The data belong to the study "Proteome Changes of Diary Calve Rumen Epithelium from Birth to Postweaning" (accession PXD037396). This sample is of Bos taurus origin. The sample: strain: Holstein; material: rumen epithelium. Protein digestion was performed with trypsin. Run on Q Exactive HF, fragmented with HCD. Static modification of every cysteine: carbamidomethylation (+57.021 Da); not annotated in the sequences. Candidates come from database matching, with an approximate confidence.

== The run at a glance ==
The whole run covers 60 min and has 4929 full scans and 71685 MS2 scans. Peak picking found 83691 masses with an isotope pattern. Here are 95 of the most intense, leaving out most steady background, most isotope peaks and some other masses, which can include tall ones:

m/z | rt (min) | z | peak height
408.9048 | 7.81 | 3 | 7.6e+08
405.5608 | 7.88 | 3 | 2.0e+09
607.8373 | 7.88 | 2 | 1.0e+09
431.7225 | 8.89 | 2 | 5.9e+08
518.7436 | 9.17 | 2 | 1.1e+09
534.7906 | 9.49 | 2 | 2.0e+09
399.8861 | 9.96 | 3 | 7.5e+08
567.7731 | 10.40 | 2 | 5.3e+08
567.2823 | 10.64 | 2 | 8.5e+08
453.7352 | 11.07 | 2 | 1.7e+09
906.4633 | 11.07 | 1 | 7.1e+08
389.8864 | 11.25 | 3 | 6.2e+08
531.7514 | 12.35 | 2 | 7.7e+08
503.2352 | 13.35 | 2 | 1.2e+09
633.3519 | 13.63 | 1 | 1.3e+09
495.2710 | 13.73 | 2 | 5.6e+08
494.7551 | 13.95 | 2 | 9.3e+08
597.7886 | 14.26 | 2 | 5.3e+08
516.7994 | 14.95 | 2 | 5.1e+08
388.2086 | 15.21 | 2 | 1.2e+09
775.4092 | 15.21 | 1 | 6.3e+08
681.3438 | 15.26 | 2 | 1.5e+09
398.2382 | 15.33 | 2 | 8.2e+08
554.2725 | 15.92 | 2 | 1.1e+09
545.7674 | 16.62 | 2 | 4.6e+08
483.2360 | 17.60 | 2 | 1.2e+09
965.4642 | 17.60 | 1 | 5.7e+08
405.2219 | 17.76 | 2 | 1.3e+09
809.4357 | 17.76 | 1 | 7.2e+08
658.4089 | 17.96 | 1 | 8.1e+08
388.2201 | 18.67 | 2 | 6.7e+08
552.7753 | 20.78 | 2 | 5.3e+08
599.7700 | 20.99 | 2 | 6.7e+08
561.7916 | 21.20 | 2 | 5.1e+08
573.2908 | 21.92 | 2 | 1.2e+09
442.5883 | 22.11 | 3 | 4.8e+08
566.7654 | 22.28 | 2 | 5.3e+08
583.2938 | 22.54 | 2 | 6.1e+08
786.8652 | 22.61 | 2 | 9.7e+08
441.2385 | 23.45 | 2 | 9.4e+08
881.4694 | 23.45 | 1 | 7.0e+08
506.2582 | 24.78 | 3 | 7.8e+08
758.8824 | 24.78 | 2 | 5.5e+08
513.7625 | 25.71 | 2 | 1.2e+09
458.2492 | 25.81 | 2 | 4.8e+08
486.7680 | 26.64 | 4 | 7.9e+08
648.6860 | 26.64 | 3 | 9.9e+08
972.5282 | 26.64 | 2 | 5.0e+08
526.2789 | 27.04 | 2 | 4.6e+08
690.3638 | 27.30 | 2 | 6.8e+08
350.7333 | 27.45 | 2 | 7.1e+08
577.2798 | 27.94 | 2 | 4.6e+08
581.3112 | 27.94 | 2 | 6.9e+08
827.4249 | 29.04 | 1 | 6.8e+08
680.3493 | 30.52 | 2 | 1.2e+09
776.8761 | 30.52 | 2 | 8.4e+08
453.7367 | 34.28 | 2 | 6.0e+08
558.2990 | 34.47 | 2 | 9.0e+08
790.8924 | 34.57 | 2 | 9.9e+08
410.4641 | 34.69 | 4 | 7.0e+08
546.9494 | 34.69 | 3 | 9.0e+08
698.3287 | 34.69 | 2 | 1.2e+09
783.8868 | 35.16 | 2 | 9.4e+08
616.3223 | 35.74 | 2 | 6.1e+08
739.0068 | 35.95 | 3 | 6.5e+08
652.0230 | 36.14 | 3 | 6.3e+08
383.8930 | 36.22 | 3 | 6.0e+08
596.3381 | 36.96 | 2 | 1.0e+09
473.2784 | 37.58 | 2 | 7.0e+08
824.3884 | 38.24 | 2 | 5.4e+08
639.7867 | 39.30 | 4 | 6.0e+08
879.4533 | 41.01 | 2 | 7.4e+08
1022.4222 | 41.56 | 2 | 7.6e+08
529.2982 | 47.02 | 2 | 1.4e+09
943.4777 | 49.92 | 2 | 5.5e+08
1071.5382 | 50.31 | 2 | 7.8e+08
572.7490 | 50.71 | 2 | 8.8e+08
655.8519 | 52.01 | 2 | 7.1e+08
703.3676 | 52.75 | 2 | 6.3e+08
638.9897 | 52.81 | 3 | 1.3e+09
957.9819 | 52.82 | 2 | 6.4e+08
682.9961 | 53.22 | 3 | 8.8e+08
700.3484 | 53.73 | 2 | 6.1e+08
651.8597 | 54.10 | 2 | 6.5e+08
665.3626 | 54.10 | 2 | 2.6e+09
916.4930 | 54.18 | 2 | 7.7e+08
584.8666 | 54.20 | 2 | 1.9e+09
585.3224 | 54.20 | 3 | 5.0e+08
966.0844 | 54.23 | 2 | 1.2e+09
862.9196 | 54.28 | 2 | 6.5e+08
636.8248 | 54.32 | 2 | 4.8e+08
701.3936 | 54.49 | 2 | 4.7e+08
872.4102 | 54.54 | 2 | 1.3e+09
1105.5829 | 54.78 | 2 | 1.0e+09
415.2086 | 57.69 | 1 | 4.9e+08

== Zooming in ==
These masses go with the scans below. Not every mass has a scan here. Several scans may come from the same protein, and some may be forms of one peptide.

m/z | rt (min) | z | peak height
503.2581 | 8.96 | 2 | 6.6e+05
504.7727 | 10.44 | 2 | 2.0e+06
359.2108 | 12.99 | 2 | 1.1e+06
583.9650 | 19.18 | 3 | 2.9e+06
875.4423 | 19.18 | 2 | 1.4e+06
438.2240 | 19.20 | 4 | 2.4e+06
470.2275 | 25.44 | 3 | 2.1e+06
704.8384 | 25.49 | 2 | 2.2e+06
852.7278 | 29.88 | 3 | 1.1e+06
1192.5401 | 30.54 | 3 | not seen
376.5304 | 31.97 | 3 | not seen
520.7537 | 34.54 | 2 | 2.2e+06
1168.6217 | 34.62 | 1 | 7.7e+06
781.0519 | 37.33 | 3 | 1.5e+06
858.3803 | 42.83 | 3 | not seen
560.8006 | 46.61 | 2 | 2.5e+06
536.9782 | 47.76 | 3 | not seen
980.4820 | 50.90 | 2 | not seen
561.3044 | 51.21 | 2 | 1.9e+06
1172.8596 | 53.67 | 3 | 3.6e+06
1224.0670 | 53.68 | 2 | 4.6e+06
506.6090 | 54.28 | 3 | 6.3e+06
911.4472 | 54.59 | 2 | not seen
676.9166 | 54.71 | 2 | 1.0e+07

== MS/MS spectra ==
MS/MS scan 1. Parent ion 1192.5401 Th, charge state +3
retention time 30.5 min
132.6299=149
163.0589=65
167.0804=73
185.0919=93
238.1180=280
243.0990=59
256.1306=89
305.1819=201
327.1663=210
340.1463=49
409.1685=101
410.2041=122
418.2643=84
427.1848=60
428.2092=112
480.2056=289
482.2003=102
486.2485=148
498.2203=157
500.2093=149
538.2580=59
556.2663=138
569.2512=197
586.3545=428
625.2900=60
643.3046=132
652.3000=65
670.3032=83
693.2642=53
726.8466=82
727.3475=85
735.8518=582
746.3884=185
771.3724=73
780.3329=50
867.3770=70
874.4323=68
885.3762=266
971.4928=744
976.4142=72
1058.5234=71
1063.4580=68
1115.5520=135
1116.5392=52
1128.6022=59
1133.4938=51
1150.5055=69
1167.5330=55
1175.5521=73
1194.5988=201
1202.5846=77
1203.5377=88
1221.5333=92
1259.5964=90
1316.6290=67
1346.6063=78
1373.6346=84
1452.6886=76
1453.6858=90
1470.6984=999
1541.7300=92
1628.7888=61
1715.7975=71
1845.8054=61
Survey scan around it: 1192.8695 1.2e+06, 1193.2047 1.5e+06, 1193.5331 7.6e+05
Best candidate: [Acetyl]-AEPSAATQSPSVSSSSSGAESSAPGGGSGSPGACPALGTK (confidence 99%)
Fragment assignments: y3 = 305.1819 | y4 = 418.2643 | y6 = 586.3545 | y7 = 746.3884 | y9 = 874.4323 | y10 = 971.4928 | y10^2 = 486.2485 | y11 = 1058.5234 | y12 = 1115.5520 | y13 = 1202.5846 | y14 = 1259.5964 | y15 = 1316.6290 | y16 = 1373.6346 | y17 = 1470.6984 | y17^2 = 735.8518 | y18 = 1541.7300 | y18^2 = 771.3724 | y19 = 1628.7888 | y20 = 1715.7975 | y33^2 = 1453.6858 | b2 = 243.0990 | b3 = 340.1463 | b4 = 427.1848 | b5 = 498.2203 | b6 = 569.2512 | b7 = 670.3032 | y17-H2O = 1452.6886 | y17-H2O^2 = 726.8466 | y17-NH3^2 = 727.3475 | b4-H2O = 409.1685 | b5-H2O = 480.2056 | b7-H2O = 652.3000 | b9-H2O = 867.3770 | PS-H2O internal = 167.0804 | PS internal = 185.0919 | PSA-H2O internal = 238.1180 | PSA internal = 256.1306 | PSAA internal = 327.1663

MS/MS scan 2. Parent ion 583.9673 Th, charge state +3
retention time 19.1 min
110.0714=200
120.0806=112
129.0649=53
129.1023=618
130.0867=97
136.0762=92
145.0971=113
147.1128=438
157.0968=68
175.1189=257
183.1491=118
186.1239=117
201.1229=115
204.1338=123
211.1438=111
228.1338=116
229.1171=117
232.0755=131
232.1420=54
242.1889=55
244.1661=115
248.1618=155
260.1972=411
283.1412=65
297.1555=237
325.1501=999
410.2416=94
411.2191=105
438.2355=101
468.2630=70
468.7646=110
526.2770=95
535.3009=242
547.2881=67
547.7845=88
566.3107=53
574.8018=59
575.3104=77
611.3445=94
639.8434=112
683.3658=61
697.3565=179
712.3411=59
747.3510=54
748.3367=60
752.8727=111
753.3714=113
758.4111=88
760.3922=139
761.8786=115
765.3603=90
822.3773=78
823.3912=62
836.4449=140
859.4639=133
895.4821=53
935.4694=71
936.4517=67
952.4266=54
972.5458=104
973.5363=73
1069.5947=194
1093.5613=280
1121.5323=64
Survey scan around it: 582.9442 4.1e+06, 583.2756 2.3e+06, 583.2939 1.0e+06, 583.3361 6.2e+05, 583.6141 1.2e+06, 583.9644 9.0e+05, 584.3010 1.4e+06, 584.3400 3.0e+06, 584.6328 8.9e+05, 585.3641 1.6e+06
Best candidate: AGVEN[Deamidated]GKPTHFTVYTK (confidence 99%)
Fragment assignments: y1 = 147.1128 | y2 = 248.1618 | y3 = 411.2191 | y5 = 611.3445 | y6 = 758.4111 | y7 = 895.4821 | y9 = 1093.5613 | y9^2 = 547.2881 | y11^2 = 639.8434 | y12^2 = 697.3565 | y13^2 = 761.8786 | b2 = 129.0649 | b3 = 228.1338 | y1-H2O = 129.1023 | y1-NH3 = 130.0867 | y13-H2O^2 = 752.8727 | y13-NH3^2 = 753.3714 | b11-H2O = 1121.5323 | immonium H = 110.0714 | immonium F = 120.0806 | immonium Y = 136.0762 | y9^2+i = 547.7845

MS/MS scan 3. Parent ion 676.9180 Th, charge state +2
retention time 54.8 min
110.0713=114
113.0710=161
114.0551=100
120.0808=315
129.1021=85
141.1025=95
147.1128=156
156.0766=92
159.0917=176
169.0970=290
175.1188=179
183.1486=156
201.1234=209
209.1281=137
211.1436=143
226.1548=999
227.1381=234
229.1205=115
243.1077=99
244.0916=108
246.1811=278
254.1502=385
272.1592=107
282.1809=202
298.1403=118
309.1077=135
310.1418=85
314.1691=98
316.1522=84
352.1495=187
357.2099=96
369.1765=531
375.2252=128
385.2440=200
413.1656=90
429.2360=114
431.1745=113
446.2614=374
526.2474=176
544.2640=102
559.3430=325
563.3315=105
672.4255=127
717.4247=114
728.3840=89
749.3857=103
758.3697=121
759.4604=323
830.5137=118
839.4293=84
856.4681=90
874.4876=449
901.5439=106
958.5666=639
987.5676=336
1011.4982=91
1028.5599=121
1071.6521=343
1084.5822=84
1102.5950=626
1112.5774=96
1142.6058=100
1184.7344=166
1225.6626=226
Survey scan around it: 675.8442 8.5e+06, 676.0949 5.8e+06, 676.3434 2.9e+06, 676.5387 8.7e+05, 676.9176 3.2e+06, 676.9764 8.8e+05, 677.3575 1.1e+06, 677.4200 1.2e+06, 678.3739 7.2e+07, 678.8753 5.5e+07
Best candidate: APLLGALQTLLSR (confidence 99%)
Fragment assignments: y1 = 175.1188 | y6 = 717.4247 | y7 = 830.5137 | y8 = 901.5439 | y9 = 958.5666 | y10 = 1071.6521 | y11 = 1184.7344 | b2 = 169.0970 | b3 = 282.1809 | a2 = 141.1025

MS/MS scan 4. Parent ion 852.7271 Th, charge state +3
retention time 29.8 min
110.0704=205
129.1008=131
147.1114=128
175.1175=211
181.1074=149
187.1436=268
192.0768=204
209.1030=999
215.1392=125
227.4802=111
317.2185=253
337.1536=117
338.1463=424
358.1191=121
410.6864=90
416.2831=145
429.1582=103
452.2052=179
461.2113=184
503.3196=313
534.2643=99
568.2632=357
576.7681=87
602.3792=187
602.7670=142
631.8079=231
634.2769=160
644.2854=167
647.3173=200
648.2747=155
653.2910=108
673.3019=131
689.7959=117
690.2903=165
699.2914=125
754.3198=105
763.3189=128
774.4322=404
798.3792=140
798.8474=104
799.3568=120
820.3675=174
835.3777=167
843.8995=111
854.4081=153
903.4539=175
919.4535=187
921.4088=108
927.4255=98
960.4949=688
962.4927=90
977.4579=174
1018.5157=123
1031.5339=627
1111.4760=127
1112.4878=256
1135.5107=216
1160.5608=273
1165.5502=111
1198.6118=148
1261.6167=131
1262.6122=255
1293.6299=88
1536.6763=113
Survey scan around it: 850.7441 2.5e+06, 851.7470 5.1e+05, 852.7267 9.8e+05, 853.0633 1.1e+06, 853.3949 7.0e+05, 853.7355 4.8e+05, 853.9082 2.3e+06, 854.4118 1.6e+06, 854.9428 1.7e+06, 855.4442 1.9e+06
Best candidate: AHEPTHFTVDCTEAGEGDVSVGIK (confidence 99%)
Fragment assignments: y1 = 147.1114 | y3 = 317.2185 | y4 = 416.2831 | y5 = 503.3196 | y6 = 602.3792 | y8 = 774.4322 | y10 = 960.4949 | y11 = 1031.5339 | y12 = 1160.5608 | y13 = 1261.6167 | y15 = 1536.6763 | b2 = 209.1030 | b3 = 338.1463 | b6 = 673.3019 | b6^2 = 337.1536 | b7 = 820.3675 | b7^2 = 410.6864 | b8 = 921.4088 | b8^2 = 461.2113 | b10 = 1135.5107 | b10^2 = 568.2632 | b11^2 = 648.2747 | b13^2 = 763.3189 | b14^2 = 798.8474 | y1-H2O = 129.1008 | y22-H2O^2 = 1165.5502 | b8-H2O^2 = 452.2052 | b12-H2O^2 = 689.7959 | b13-H2O^2 = 754.3198 | b21-H2O^2 = 1111.4760 | a2 = 181.1074 | immonium H = 110.0704

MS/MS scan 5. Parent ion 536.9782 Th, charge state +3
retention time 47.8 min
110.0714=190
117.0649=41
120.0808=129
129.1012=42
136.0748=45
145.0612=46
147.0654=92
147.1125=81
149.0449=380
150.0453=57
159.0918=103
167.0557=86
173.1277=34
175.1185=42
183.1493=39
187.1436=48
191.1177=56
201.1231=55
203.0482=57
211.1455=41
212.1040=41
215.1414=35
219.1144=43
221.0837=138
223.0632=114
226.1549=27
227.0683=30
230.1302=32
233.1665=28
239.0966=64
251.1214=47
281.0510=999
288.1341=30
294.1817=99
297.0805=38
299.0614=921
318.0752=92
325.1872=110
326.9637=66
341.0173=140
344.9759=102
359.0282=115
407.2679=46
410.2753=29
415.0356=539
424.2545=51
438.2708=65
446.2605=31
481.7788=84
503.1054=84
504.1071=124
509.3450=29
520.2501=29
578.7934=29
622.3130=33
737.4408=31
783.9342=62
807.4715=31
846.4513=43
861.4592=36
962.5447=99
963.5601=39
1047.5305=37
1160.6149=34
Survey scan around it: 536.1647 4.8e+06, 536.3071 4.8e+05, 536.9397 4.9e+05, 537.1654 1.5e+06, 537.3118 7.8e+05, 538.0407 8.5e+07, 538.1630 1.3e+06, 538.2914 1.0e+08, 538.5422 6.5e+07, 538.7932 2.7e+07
Best candidate: FALTLTPQALHIQR (confidence 90%)
Fragment assignments: y1 = 175.1185 | y6 = 737.4408 | y8 = 962.5447 | y8^2 = 481.7788 | b2 = 219.1144 | a2 = 191.1177 | immonium H = 110.0714 | immonium F = 120.0808

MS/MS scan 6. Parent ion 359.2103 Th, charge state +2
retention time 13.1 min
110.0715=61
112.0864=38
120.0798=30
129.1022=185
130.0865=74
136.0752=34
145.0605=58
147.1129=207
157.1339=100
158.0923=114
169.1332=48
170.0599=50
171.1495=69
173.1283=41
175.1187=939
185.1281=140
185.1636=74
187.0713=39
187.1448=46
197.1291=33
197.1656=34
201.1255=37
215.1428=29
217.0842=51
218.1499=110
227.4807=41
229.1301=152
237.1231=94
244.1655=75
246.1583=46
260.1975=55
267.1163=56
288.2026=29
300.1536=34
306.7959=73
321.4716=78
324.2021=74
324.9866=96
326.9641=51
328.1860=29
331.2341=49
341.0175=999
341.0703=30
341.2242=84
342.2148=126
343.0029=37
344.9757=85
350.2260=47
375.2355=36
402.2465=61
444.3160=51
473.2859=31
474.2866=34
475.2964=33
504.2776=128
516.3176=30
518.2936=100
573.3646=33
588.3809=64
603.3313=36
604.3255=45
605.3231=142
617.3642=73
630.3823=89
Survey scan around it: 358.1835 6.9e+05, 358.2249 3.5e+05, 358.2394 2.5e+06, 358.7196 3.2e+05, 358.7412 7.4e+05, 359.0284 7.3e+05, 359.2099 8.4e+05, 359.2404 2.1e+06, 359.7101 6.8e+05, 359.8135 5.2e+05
Best candidate: SGELLAK (confidence 90%)
Fragment assignments: y1 = 147.1129 | y2 = 218.1499 | y3 = 331.2341 | y4 = 444.3160 | y5 = 573.3646 | y6 = 630.3823 | b2 = 145.0605 | y1-H2O = 129.1022 | y1-NH3 = 130.0865 | y2-NH3 = 201.1255

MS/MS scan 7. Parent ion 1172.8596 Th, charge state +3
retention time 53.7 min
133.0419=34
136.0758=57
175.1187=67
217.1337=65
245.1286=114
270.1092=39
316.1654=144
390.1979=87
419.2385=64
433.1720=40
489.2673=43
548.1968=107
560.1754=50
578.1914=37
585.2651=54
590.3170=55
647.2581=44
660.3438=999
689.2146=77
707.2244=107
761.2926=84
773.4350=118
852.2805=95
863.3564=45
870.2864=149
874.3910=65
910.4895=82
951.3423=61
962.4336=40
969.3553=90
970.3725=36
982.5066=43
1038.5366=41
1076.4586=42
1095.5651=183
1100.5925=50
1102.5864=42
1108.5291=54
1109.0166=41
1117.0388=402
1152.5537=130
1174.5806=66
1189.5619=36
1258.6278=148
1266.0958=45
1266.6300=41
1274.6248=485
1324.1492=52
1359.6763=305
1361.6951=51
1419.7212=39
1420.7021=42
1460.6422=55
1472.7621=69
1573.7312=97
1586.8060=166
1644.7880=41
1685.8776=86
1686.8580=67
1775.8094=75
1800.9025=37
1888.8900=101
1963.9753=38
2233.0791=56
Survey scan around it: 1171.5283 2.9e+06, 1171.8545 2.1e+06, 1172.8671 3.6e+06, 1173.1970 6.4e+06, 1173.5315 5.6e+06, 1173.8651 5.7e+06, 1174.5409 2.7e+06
Best candidate: DGSCSAEYVPFAPGDYDVNITYGGAHIPGSPFR (confidence 99%)
Fragment assignments: y1 = 175.1187 | y3 = 419.2385 | y6 = 660.3438 | y7 = 773.4350 | y8 = 910.4895 | y10 = 1038.5366 | y11 = 1095.5651 | y12 = 1258.6278 | y13 = 1359.6763 | y14 = 1472.7621 | y15 = 1586.8060 | y16 = 1685.8776 | y17 = 1800.9025 | y18 = 1963.9753 | y21 = 2233.0791 | y21^2 = 1117.0388 | y22^2 = 1152.5537 | y24^2 = 1274.6248 | y25^2 = 1324.1492 | b6 = 578.1914 | b7 = 707.2244 | b8 = 870.2864 | b9 = 969.3553 | y4-NH3^2 = 245.1286 | y21-NH3^2 = 1108.5291 | y24-NH3^2 = 1266.0958 | b6-H2O = 560.1754 | b7-H2O = 689.2146 | b8-H2O = 852.2805 | b9-H2O = 951.3423 | PGD internal = 270.1092 | PFA internal = 316.1654 | PGDY internal = 433.1720 | PGDYD internal = 548.1968 | PFAPGD internal = 585.2651 | immonium C(cam) = 133.0419 | immonium Y = 136.0758

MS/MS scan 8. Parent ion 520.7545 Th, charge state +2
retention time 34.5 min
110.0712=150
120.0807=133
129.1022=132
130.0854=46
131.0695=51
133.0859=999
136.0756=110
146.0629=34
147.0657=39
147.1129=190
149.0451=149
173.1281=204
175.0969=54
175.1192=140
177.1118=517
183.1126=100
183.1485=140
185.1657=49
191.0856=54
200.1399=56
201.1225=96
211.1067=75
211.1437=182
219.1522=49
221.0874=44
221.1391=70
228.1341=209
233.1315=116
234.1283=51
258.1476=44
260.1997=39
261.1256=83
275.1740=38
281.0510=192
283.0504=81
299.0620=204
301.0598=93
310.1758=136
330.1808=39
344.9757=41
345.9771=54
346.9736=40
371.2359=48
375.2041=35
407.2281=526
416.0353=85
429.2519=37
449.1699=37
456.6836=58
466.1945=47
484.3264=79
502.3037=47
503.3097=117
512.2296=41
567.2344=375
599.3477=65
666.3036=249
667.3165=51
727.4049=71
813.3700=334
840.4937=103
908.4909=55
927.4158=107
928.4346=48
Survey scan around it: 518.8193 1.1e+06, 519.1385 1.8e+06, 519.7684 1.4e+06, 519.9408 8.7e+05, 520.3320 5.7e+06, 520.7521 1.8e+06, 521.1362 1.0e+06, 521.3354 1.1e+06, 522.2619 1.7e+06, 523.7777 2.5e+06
Best candidate: LNFVTCMR (confidence 99%)
Fragment assignments: y1 = 175.1192 | y3 = 466.1945 | y4 = 567.2344 | y5 = 666.3036 | y6 = 813.3700 | y7 = 927.4158 | b2 = 228.1341 | b3 = 375.2041 | y3-NH3 = 449.1699 | b2-NH3 = 211.1067 | a2 = 200.1399 | immonium F = 120.0807

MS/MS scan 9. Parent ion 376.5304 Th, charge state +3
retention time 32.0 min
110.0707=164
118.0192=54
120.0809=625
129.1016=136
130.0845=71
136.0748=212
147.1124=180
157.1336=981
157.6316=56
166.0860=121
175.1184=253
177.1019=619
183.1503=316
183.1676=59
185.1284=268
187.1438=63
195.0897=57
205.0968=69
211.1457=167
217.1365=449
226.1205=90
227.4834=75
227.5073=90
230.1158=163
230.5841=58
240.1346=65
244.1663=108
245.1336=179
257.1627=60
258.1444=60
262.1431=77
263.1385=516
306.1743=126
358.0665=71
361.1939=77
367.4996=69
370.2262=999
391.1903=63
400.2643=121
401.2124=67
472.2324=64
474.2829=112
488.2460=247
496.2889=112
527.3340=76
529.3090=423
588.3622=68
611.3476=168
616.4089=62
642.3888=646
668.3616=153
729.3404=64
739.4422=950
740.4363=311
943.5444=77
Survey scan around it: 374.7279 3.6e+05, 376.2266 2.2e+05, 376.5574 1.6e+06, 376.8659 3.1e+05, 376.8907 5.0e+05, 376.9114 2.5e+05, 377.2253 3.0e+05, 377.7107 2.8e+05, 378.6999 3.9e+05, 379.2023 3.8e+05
Best candidate: ALSGMGHLWR (confidence 99%)
Fragment assignments: y1 = 175.1184 | y2 = 361.1939 | y3 = 474.2829 | y4 = 611.3476 | y4^2 = 306.1743 | y5 = 668.3616 | y8^2 = 472.2324 | b2 = 185.1284 | a2 = 157.1336 | a3 = 244.1663 | LSG-H2O internal = 240.1346 | LSG internal = 258.1444 | immonium H = 110.0707

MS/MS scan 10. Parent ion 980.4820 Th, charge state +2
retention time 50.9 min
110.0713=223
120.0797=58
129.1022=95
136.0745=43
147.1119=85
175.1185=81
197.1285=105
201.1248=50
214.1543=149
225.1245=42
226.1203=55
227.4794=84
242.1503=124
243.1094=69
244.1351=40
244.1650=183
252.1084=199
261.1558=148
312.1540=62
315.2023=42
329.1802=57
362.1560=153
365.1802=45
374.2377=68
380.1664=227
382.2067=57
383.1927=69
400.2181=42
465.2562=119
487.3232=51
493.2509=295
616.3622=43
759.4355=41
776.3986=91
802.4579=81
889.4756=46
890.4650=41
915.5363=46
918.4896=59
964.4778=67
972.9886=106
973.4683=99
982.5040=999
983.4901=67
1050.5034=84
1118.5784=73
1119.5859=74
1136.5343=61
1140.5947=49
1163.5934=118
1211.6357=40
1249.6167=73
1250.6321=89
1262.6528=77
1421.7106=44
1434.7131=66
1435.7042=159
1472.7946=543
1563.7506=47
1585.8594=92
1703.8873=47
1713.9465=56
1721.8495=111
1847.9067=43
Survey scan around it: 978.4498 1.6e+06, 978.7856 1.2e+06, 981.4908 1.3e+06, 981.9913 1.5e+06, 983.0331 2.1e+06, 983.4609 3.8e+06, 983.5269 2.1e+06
Best candidate: unassigned

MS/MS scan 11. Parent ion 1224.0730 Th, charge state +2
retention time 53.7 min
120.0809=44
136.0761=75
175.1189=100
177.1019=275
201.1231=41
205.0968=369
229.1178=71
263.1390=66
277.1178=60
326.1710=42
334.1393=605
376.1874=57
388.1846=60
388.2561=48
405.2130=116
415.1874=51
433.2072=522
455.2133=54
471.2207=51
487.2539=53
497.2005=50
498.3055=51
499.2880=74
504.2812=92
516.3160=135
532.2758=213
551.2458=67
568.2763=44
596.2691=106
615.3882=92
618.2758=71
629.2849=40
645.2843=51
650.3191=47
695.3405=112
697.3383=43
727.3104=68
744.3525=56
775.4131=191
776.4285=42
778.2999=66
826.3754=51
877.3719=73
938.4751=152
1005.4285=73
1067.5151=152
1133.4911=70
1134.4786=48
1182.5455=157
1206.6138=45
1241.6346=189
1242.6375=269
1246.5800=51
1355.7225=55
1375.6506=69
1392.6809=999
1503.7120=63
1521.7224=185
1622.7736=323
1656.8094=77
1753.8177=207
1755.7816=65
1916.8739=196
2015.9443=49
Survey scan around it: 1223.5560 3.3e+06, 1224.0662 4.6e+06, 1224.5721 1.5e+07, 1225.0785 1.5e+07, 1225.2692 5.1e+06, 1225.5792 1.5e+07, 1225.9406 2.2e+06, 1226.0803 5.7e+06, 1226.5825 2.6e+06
Best candidate: none found

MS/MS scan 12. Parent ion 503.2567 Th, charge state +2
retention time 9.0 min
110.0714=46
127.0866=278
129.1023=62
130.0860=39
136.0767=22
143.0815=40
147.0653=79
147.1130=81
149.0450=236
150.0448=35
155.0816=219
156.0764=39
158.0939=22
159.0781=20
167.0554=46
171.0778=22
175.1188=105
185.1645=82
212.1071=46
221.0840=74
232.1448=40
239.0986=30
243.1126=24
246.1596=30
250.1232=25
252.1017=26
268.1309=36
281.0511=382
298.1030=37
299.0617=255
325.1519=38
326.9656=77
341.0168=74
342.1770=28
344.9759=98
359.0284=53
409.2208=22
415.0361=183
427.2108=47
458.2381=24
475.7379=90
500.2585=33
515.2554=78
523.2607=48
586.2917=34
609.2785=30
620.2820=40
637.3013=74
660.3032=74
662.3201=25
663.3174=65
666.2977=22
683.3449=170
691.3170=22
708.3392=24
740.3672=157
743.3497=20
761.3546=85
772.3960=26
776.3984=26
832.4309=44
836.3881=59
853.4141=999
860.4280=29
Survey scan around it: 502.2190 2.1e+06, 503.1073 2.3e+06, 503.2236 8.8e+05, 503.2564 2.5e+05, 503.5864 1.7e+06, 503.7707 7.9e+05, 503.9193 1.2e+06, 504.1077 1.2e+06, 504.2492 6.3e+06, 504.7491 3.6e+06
Best candidate: ASALYTHSR (confidence 90%)
Fragment assignments: y1 = 175.1188 | y4 = 500.2585 | y5 = 663.3174 | y6 = 776.3984 | b2 = 159.0781 | y1-NH3 = 158.0939 | b3-H2O = 212.1071 | immonium H = 110.0714 | immonium Y = 136.0767

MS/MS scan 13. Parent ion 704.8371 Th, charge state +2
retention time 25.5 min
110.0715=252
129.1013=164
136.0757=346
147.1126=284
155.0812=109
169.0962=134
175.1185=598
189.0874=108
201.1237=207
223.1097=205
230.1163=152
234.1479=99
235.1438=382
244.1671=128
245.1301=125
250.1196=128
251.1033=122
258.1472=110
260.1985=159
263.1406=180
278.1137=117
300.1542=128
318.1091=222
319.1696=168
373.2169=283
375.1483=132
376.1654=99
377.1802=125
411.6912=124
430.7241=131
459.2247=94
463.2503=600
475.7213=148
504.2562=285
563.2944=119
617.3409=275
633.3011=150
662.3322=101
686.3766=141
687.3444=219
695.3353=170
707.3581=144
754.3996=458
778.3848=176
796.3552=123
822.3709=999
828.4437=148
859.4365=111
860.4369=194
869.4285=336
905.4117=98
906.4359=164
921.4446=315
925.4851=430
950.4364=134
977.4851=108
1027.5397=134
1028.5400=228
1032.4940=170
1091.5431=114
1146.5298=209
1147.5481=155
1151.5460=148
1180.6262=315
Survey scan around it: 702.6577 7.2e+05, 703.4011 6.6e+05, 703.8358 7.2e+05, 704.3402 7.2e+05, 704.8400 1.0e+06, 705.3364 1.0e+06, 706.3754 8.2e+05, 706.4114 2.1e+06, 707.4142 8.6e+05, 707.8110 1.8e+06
Best candidate: STEGIVPQYDGSR (confidence 99%)
Fragment assignments: y1 = 175.1185 | y3 = 319.1696 | y7 = 822.3709 | y7^2 = 411.6912 | y8 = 921.4446 | y10 = 1091.5431 | b2 = 189.0874 | b4 = 375.1483 | b11 = 1147.5481 | EGI internal = 300.1542 | immonium Y = 136.0757

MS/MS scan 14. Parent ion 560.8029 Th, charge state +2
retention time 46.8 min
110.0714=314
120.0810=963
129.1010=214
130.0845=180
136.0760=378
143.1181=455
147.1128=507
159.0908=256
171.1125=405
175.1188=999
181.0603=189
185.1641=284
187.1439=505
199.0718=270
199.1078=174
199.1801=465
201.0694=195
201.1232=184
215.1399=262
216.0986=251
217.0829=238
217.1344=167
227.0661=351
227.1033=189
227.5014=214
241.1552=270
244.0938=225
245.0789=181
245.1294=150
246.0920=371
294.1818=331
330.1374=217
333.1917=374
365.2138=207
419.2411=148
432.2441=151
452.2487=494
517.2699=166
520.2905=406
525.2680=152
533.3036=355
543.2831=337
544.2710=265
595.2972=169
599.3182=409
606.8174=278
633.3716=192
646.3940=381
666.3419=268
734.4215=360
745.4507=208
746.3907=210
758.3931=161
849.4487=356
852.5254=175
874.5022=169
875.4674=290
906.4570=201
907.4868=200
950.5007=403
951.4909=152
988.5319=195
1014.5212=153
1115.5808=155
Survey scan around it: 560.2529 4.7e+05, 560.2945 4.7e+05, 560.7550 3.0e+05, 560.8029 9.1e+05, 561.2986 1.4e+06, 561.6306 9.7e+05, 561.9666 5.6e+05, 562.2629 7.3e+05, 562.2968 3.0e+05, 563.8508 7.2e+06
Best candidate: GLTDTLTMLR (confidence 99%)
Fragment assignments: y1 = 175.1188 | y3 = 419.2411 | y4 = 520.2905 | y5 = 633.3716 | y6 = 734.4215 | y7 = 849.4487 | y8 = 950.5007 | b2 = 171.1125 | a2 = 143.1181

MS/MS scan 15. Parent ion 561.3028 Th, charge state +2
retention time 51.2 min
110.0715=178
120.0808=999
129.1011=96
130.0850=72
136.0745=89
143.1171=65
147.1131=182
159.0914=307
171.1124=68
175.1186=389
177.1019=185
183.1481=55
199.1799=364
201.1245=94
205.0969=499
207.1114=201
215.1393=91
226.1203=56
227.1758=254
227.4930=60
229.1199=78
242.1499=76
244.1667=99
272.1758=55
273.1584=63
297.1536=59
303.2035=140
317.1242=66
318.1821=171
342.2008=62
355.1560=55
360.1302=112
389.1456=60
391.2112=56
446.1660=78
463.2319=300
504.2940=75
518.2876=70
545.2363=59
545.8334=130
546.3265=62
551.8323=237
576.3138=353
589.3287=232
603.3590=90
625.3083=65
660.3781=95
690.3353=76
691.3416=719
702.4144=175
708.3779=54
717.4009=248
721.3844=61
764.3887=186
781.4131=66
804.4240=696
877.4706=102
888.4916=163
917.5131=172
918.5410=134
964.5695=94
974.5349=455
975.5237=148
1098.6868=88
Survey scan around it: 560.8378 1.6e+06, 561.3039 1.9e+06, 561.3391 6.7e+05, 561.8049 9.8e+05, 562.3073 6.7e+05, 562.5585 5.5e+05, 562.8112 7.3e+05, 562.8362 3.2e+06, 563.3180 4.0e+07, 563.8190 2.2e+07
Best candidate: FGLLDICGVK (confidence 99%)
Fragment assignments: y1 = 147.1131 | y3 = 303.2035 | y4 = 463.2319 | y5 = 576.3138 | y6 = 691.3416 | y7 = 804.4240 | y8 = 917.5131 | y9 = 974.5349 | b2 = 205.0969 | b3 = 318.1821 | y1-H2O = 129.1011 | y1-NH3 = 130.0850 | a2 = 177.1019 | GL-CO internal = 143.1171 | GL internal = 171.1124 | LL-CO internal = 199.1799 | LD-CO internal = 201.1245 | LL internal = 227.1758 | LD internal = 229.1199 | LLD internal = 342.2008 | DIC internal = 389.1456 | immonium F = 120.0808

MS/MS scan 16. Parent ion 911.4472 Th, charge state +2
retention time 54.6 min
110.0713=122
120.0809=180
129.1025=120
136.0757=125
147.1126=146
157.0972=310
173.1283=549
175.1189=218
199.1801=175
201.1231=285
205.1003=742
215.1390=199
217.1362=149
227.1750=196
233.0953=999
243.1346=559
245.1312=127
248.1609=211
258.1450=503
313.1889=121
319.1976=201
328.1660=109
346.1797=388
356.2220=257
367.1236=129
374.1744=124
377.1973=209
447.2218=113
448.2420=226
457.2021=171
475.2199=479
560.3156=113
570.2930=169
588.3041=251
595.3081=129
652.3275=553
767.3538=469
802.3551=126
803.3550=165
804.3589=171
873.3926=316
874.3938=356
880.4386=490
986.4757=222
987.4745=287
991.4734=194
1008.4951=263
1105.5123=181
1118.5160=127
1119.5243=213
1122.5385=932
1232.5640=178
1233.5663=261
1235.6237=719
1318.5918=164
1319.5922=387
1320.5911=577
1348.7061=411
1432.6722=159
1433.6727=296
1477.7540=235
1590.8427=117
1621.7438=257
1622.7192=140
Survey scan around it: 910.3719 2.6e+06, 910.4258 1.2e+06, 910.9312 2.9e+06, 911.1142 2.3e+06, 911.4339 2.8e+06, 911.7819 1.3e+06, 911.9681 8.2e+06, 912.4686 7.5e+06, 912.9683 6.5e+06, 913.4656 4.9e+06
Best candidate: no reliable match

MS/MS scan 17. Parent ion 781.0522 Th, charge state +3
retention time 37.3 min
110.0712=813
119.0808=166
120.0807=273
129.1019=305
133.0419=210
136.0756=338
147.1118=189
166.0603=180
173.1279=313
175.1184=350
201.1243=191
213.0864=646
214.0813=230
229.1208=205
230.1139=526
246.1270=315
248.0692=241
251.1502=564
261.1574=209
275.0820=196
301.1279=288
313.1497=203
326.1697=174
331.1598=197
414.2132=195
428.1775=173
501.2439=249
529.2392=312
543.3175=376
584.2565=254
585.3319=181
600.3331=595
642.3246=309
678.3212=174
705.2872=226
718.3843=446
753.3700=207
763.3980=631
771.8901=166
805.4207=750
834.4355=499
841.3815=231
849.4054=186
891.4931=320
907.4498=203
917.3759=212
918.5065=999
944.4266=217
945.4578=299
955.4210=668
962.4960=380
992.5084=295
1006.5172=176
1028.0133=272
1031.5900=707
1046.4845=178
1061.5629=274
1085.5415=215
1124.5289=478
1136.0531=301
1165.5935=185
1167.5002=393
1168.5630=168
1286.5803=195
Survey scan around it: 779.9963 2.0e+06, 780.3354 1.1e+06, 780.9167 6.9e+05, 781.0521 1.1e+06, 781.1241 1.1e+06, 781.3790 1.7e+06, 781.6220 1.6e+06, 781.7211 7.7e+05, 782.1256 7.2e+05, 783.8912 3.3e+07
Best candidate: IHPASGDYNPDLVQAYGPGLEK (confidence 99%)
Fragment assignments: y1 = 147.1118 | y5 = 543.3175 | y6 = 600.3331 | y7 = 763.3980 | y8 = 834.4355 | y9 = 962.4960 | y10 = 1061.5629 | b2 = 251.1502 | b7 = 678.3212 | b8 = 841.3815 | b9 = 955.4210 | b11 = 1167.5002 | b11^2 = 584.2565 | y1-H2O = 129.1019 | y9-NH3 = 945.4578 | PASG internal = 313.1497 | PDL internal = 326.1697 | PASGD internal = 428.1775 | immonium H = 110.0712 | immonium Y = 136.0756

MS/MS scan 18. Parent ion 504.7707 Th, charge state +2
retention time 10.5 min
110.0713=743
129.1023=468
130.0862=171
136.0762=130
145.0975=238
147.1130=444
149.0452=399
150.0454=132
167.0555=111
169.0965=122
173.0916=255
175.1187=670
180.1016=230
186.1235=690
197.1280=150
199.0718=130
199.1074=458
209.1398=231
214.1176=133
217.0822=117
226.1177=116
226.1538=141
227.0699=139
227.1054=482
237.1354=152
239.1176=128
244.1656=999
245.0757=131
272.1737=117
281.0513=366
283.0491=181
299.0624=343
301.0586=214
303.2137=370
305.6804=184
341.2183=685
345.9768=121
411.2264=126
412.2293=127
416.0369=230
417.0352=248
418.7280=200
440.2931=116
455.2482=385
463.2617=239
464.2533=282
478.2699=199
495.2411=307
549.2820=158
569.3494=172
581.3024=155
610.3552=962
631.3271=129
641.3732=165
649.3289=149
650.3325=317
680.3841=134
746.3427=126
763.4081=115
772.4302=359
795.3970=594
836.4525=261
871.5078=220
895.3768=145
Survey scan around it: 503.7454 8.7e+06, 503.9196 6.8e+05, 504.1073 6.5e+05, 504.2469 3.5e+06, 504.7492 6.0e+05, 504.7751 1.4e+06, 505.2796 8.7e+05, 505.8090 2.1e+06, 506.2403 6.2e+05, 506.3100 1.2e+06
Best candidate: ATPEPATPPK (confidence 99%)
Fragment assignments: y1 = 147.1130 | y2 = 244.1656 | y3 = 341.2183 | y6 = 610.3552 | y6^2 = 305.6804 | y8 = 836.4525 | y8^2 = 418.7280 | b2 = 173.0916 | y1-H2O = 129.1023 | y1-NH3 = 130.0862 | y2-H2O = 226.1538 | a2 = 145.0975 | PATPP internal = 464.2533

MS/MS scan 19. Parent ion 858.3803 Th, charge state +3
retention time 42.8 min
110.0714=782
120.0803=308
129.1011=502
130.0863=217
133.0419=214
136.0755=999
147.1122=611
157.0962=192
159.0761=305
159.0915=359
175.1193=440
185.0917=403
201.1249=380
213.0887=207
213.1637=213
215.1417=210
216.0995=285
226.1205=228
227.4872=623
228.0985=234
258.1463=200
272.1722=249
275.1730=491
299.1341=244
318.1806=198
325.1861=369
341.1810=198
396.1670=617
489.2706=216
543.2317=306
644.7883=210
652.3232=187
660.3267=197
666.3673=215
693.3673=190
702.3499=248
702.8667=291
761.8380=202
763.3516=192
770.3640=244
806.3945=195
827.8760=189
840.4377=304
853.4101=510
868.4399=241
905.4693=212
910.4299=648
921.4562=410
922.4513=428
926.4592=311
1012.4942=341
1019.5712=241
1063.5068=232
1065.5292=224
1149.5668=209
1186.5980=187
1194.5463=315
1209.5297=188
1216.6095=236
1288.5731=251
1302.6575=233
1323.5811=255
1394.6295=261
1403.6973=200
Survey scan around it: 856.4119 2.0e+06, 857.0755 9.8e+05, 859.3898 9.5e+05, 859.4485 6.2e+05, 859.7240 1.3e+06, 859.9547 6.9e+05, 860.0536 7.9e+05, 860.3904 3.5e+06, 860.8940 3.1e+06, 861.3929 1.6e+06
Best candidate: SASAYCNPSLQAEMHMEQSLYR (confidence 90%)
Fragment assignments: y1 = 175.1193 | y5 = 666.3673 | y8 = 1063.5068 | y9 = 1194.5463 | y10 = 1323.5811 | y11 = 1394.6295 | y12^2 = 761.8380 | y15^2 = 910.4299 | b2 = 159.0761 | b3-H2O = 228.0985 | b4-H2O = 299.1341 | immonium H = 110.0714 | immonium C(cam) = 133.0419 | immonium Y = 136.0755

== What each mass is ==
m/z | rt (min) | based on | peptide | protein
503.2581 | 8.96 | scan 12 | ASALYTHSR | FAM83B
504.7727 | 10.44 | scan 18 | ATPEPATPPK | C23H6orf132
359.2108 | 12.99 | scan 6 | SGELLAK | COPS3
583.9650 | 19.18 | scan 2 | AGVEN[Deamidated]GKPTHFTVYTK | FLNB
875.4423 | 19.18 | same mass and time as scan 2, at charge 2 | AGVEN[Deamidated]GKPTHFTVYTK | FLNB
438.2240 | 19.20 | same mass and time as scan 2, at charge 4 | AGVEN[Deamidated]GKPTHFTVYTK | FLNB
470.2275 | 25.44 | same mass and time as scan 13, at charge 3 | STEGIVPQYDGSR | IPO4
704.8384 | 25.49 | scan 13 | STEGIVPQYDGSR | IPO4
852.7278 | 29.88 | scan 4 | AHEPTHFTVDCTEAGEGDVSVGIK | FLNB
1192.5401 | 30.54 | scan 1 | [Acetyl]-AEPSAATQSPSVSSSSSGAESSAPGGGSGSPGACPALGTK | RTN3 (or a close relative)
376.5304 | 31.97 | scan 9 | ALSGMGHLWR | THUMPD3
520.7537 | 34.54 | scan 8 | LNFVTCMR | Ester hydrolase C11orf54 homolog (Q2HJH3)
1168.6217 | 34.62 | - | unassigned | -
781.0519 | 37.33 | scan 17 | IHPASGDYNPDLVQAYGPGLEK | FLNB
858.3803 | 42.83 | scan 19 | SASAYCNPSLQAEMHMEQSLYR | KIAA1217 (A0A3Q1N716)
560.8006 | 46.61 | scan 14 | GLTDTLTMLR | KIAA1217 (A0A3Q1N716)
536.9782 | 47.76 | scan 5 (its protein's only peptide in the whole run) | FALTLTPQALHIQR | SPHK2 (rests on one peptide)
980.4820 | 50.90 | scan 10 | unassigned | -
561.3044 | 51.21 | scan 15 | FGLLDICGVK | PTGR1
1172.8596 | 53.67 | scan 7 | DGSCSAEYVPFAPGDYDVNITYGGAHIPGSPFR | FLNB
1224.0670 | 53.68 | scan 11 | unassigned | -
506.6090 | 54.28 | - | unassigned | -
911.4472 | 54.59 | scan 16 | unassigned | -
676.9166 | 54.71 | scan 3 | APLLGALQTLLSR | BCL2L13

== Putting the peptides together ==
- Scans 2, 4, 7 and 17: 4 peptides of Filamin B (FLNB, E1BKX7). These scans cover residues 636-657, 759-782, 858-873 and 1380-1412 of its 2633 residues.
- Scans 14 and 19: 2 peptides of KIAA1217 (KIAA1217, A0A3Q1N716). These scans cover residues 431-452 and 809-818 of its 1937 residues.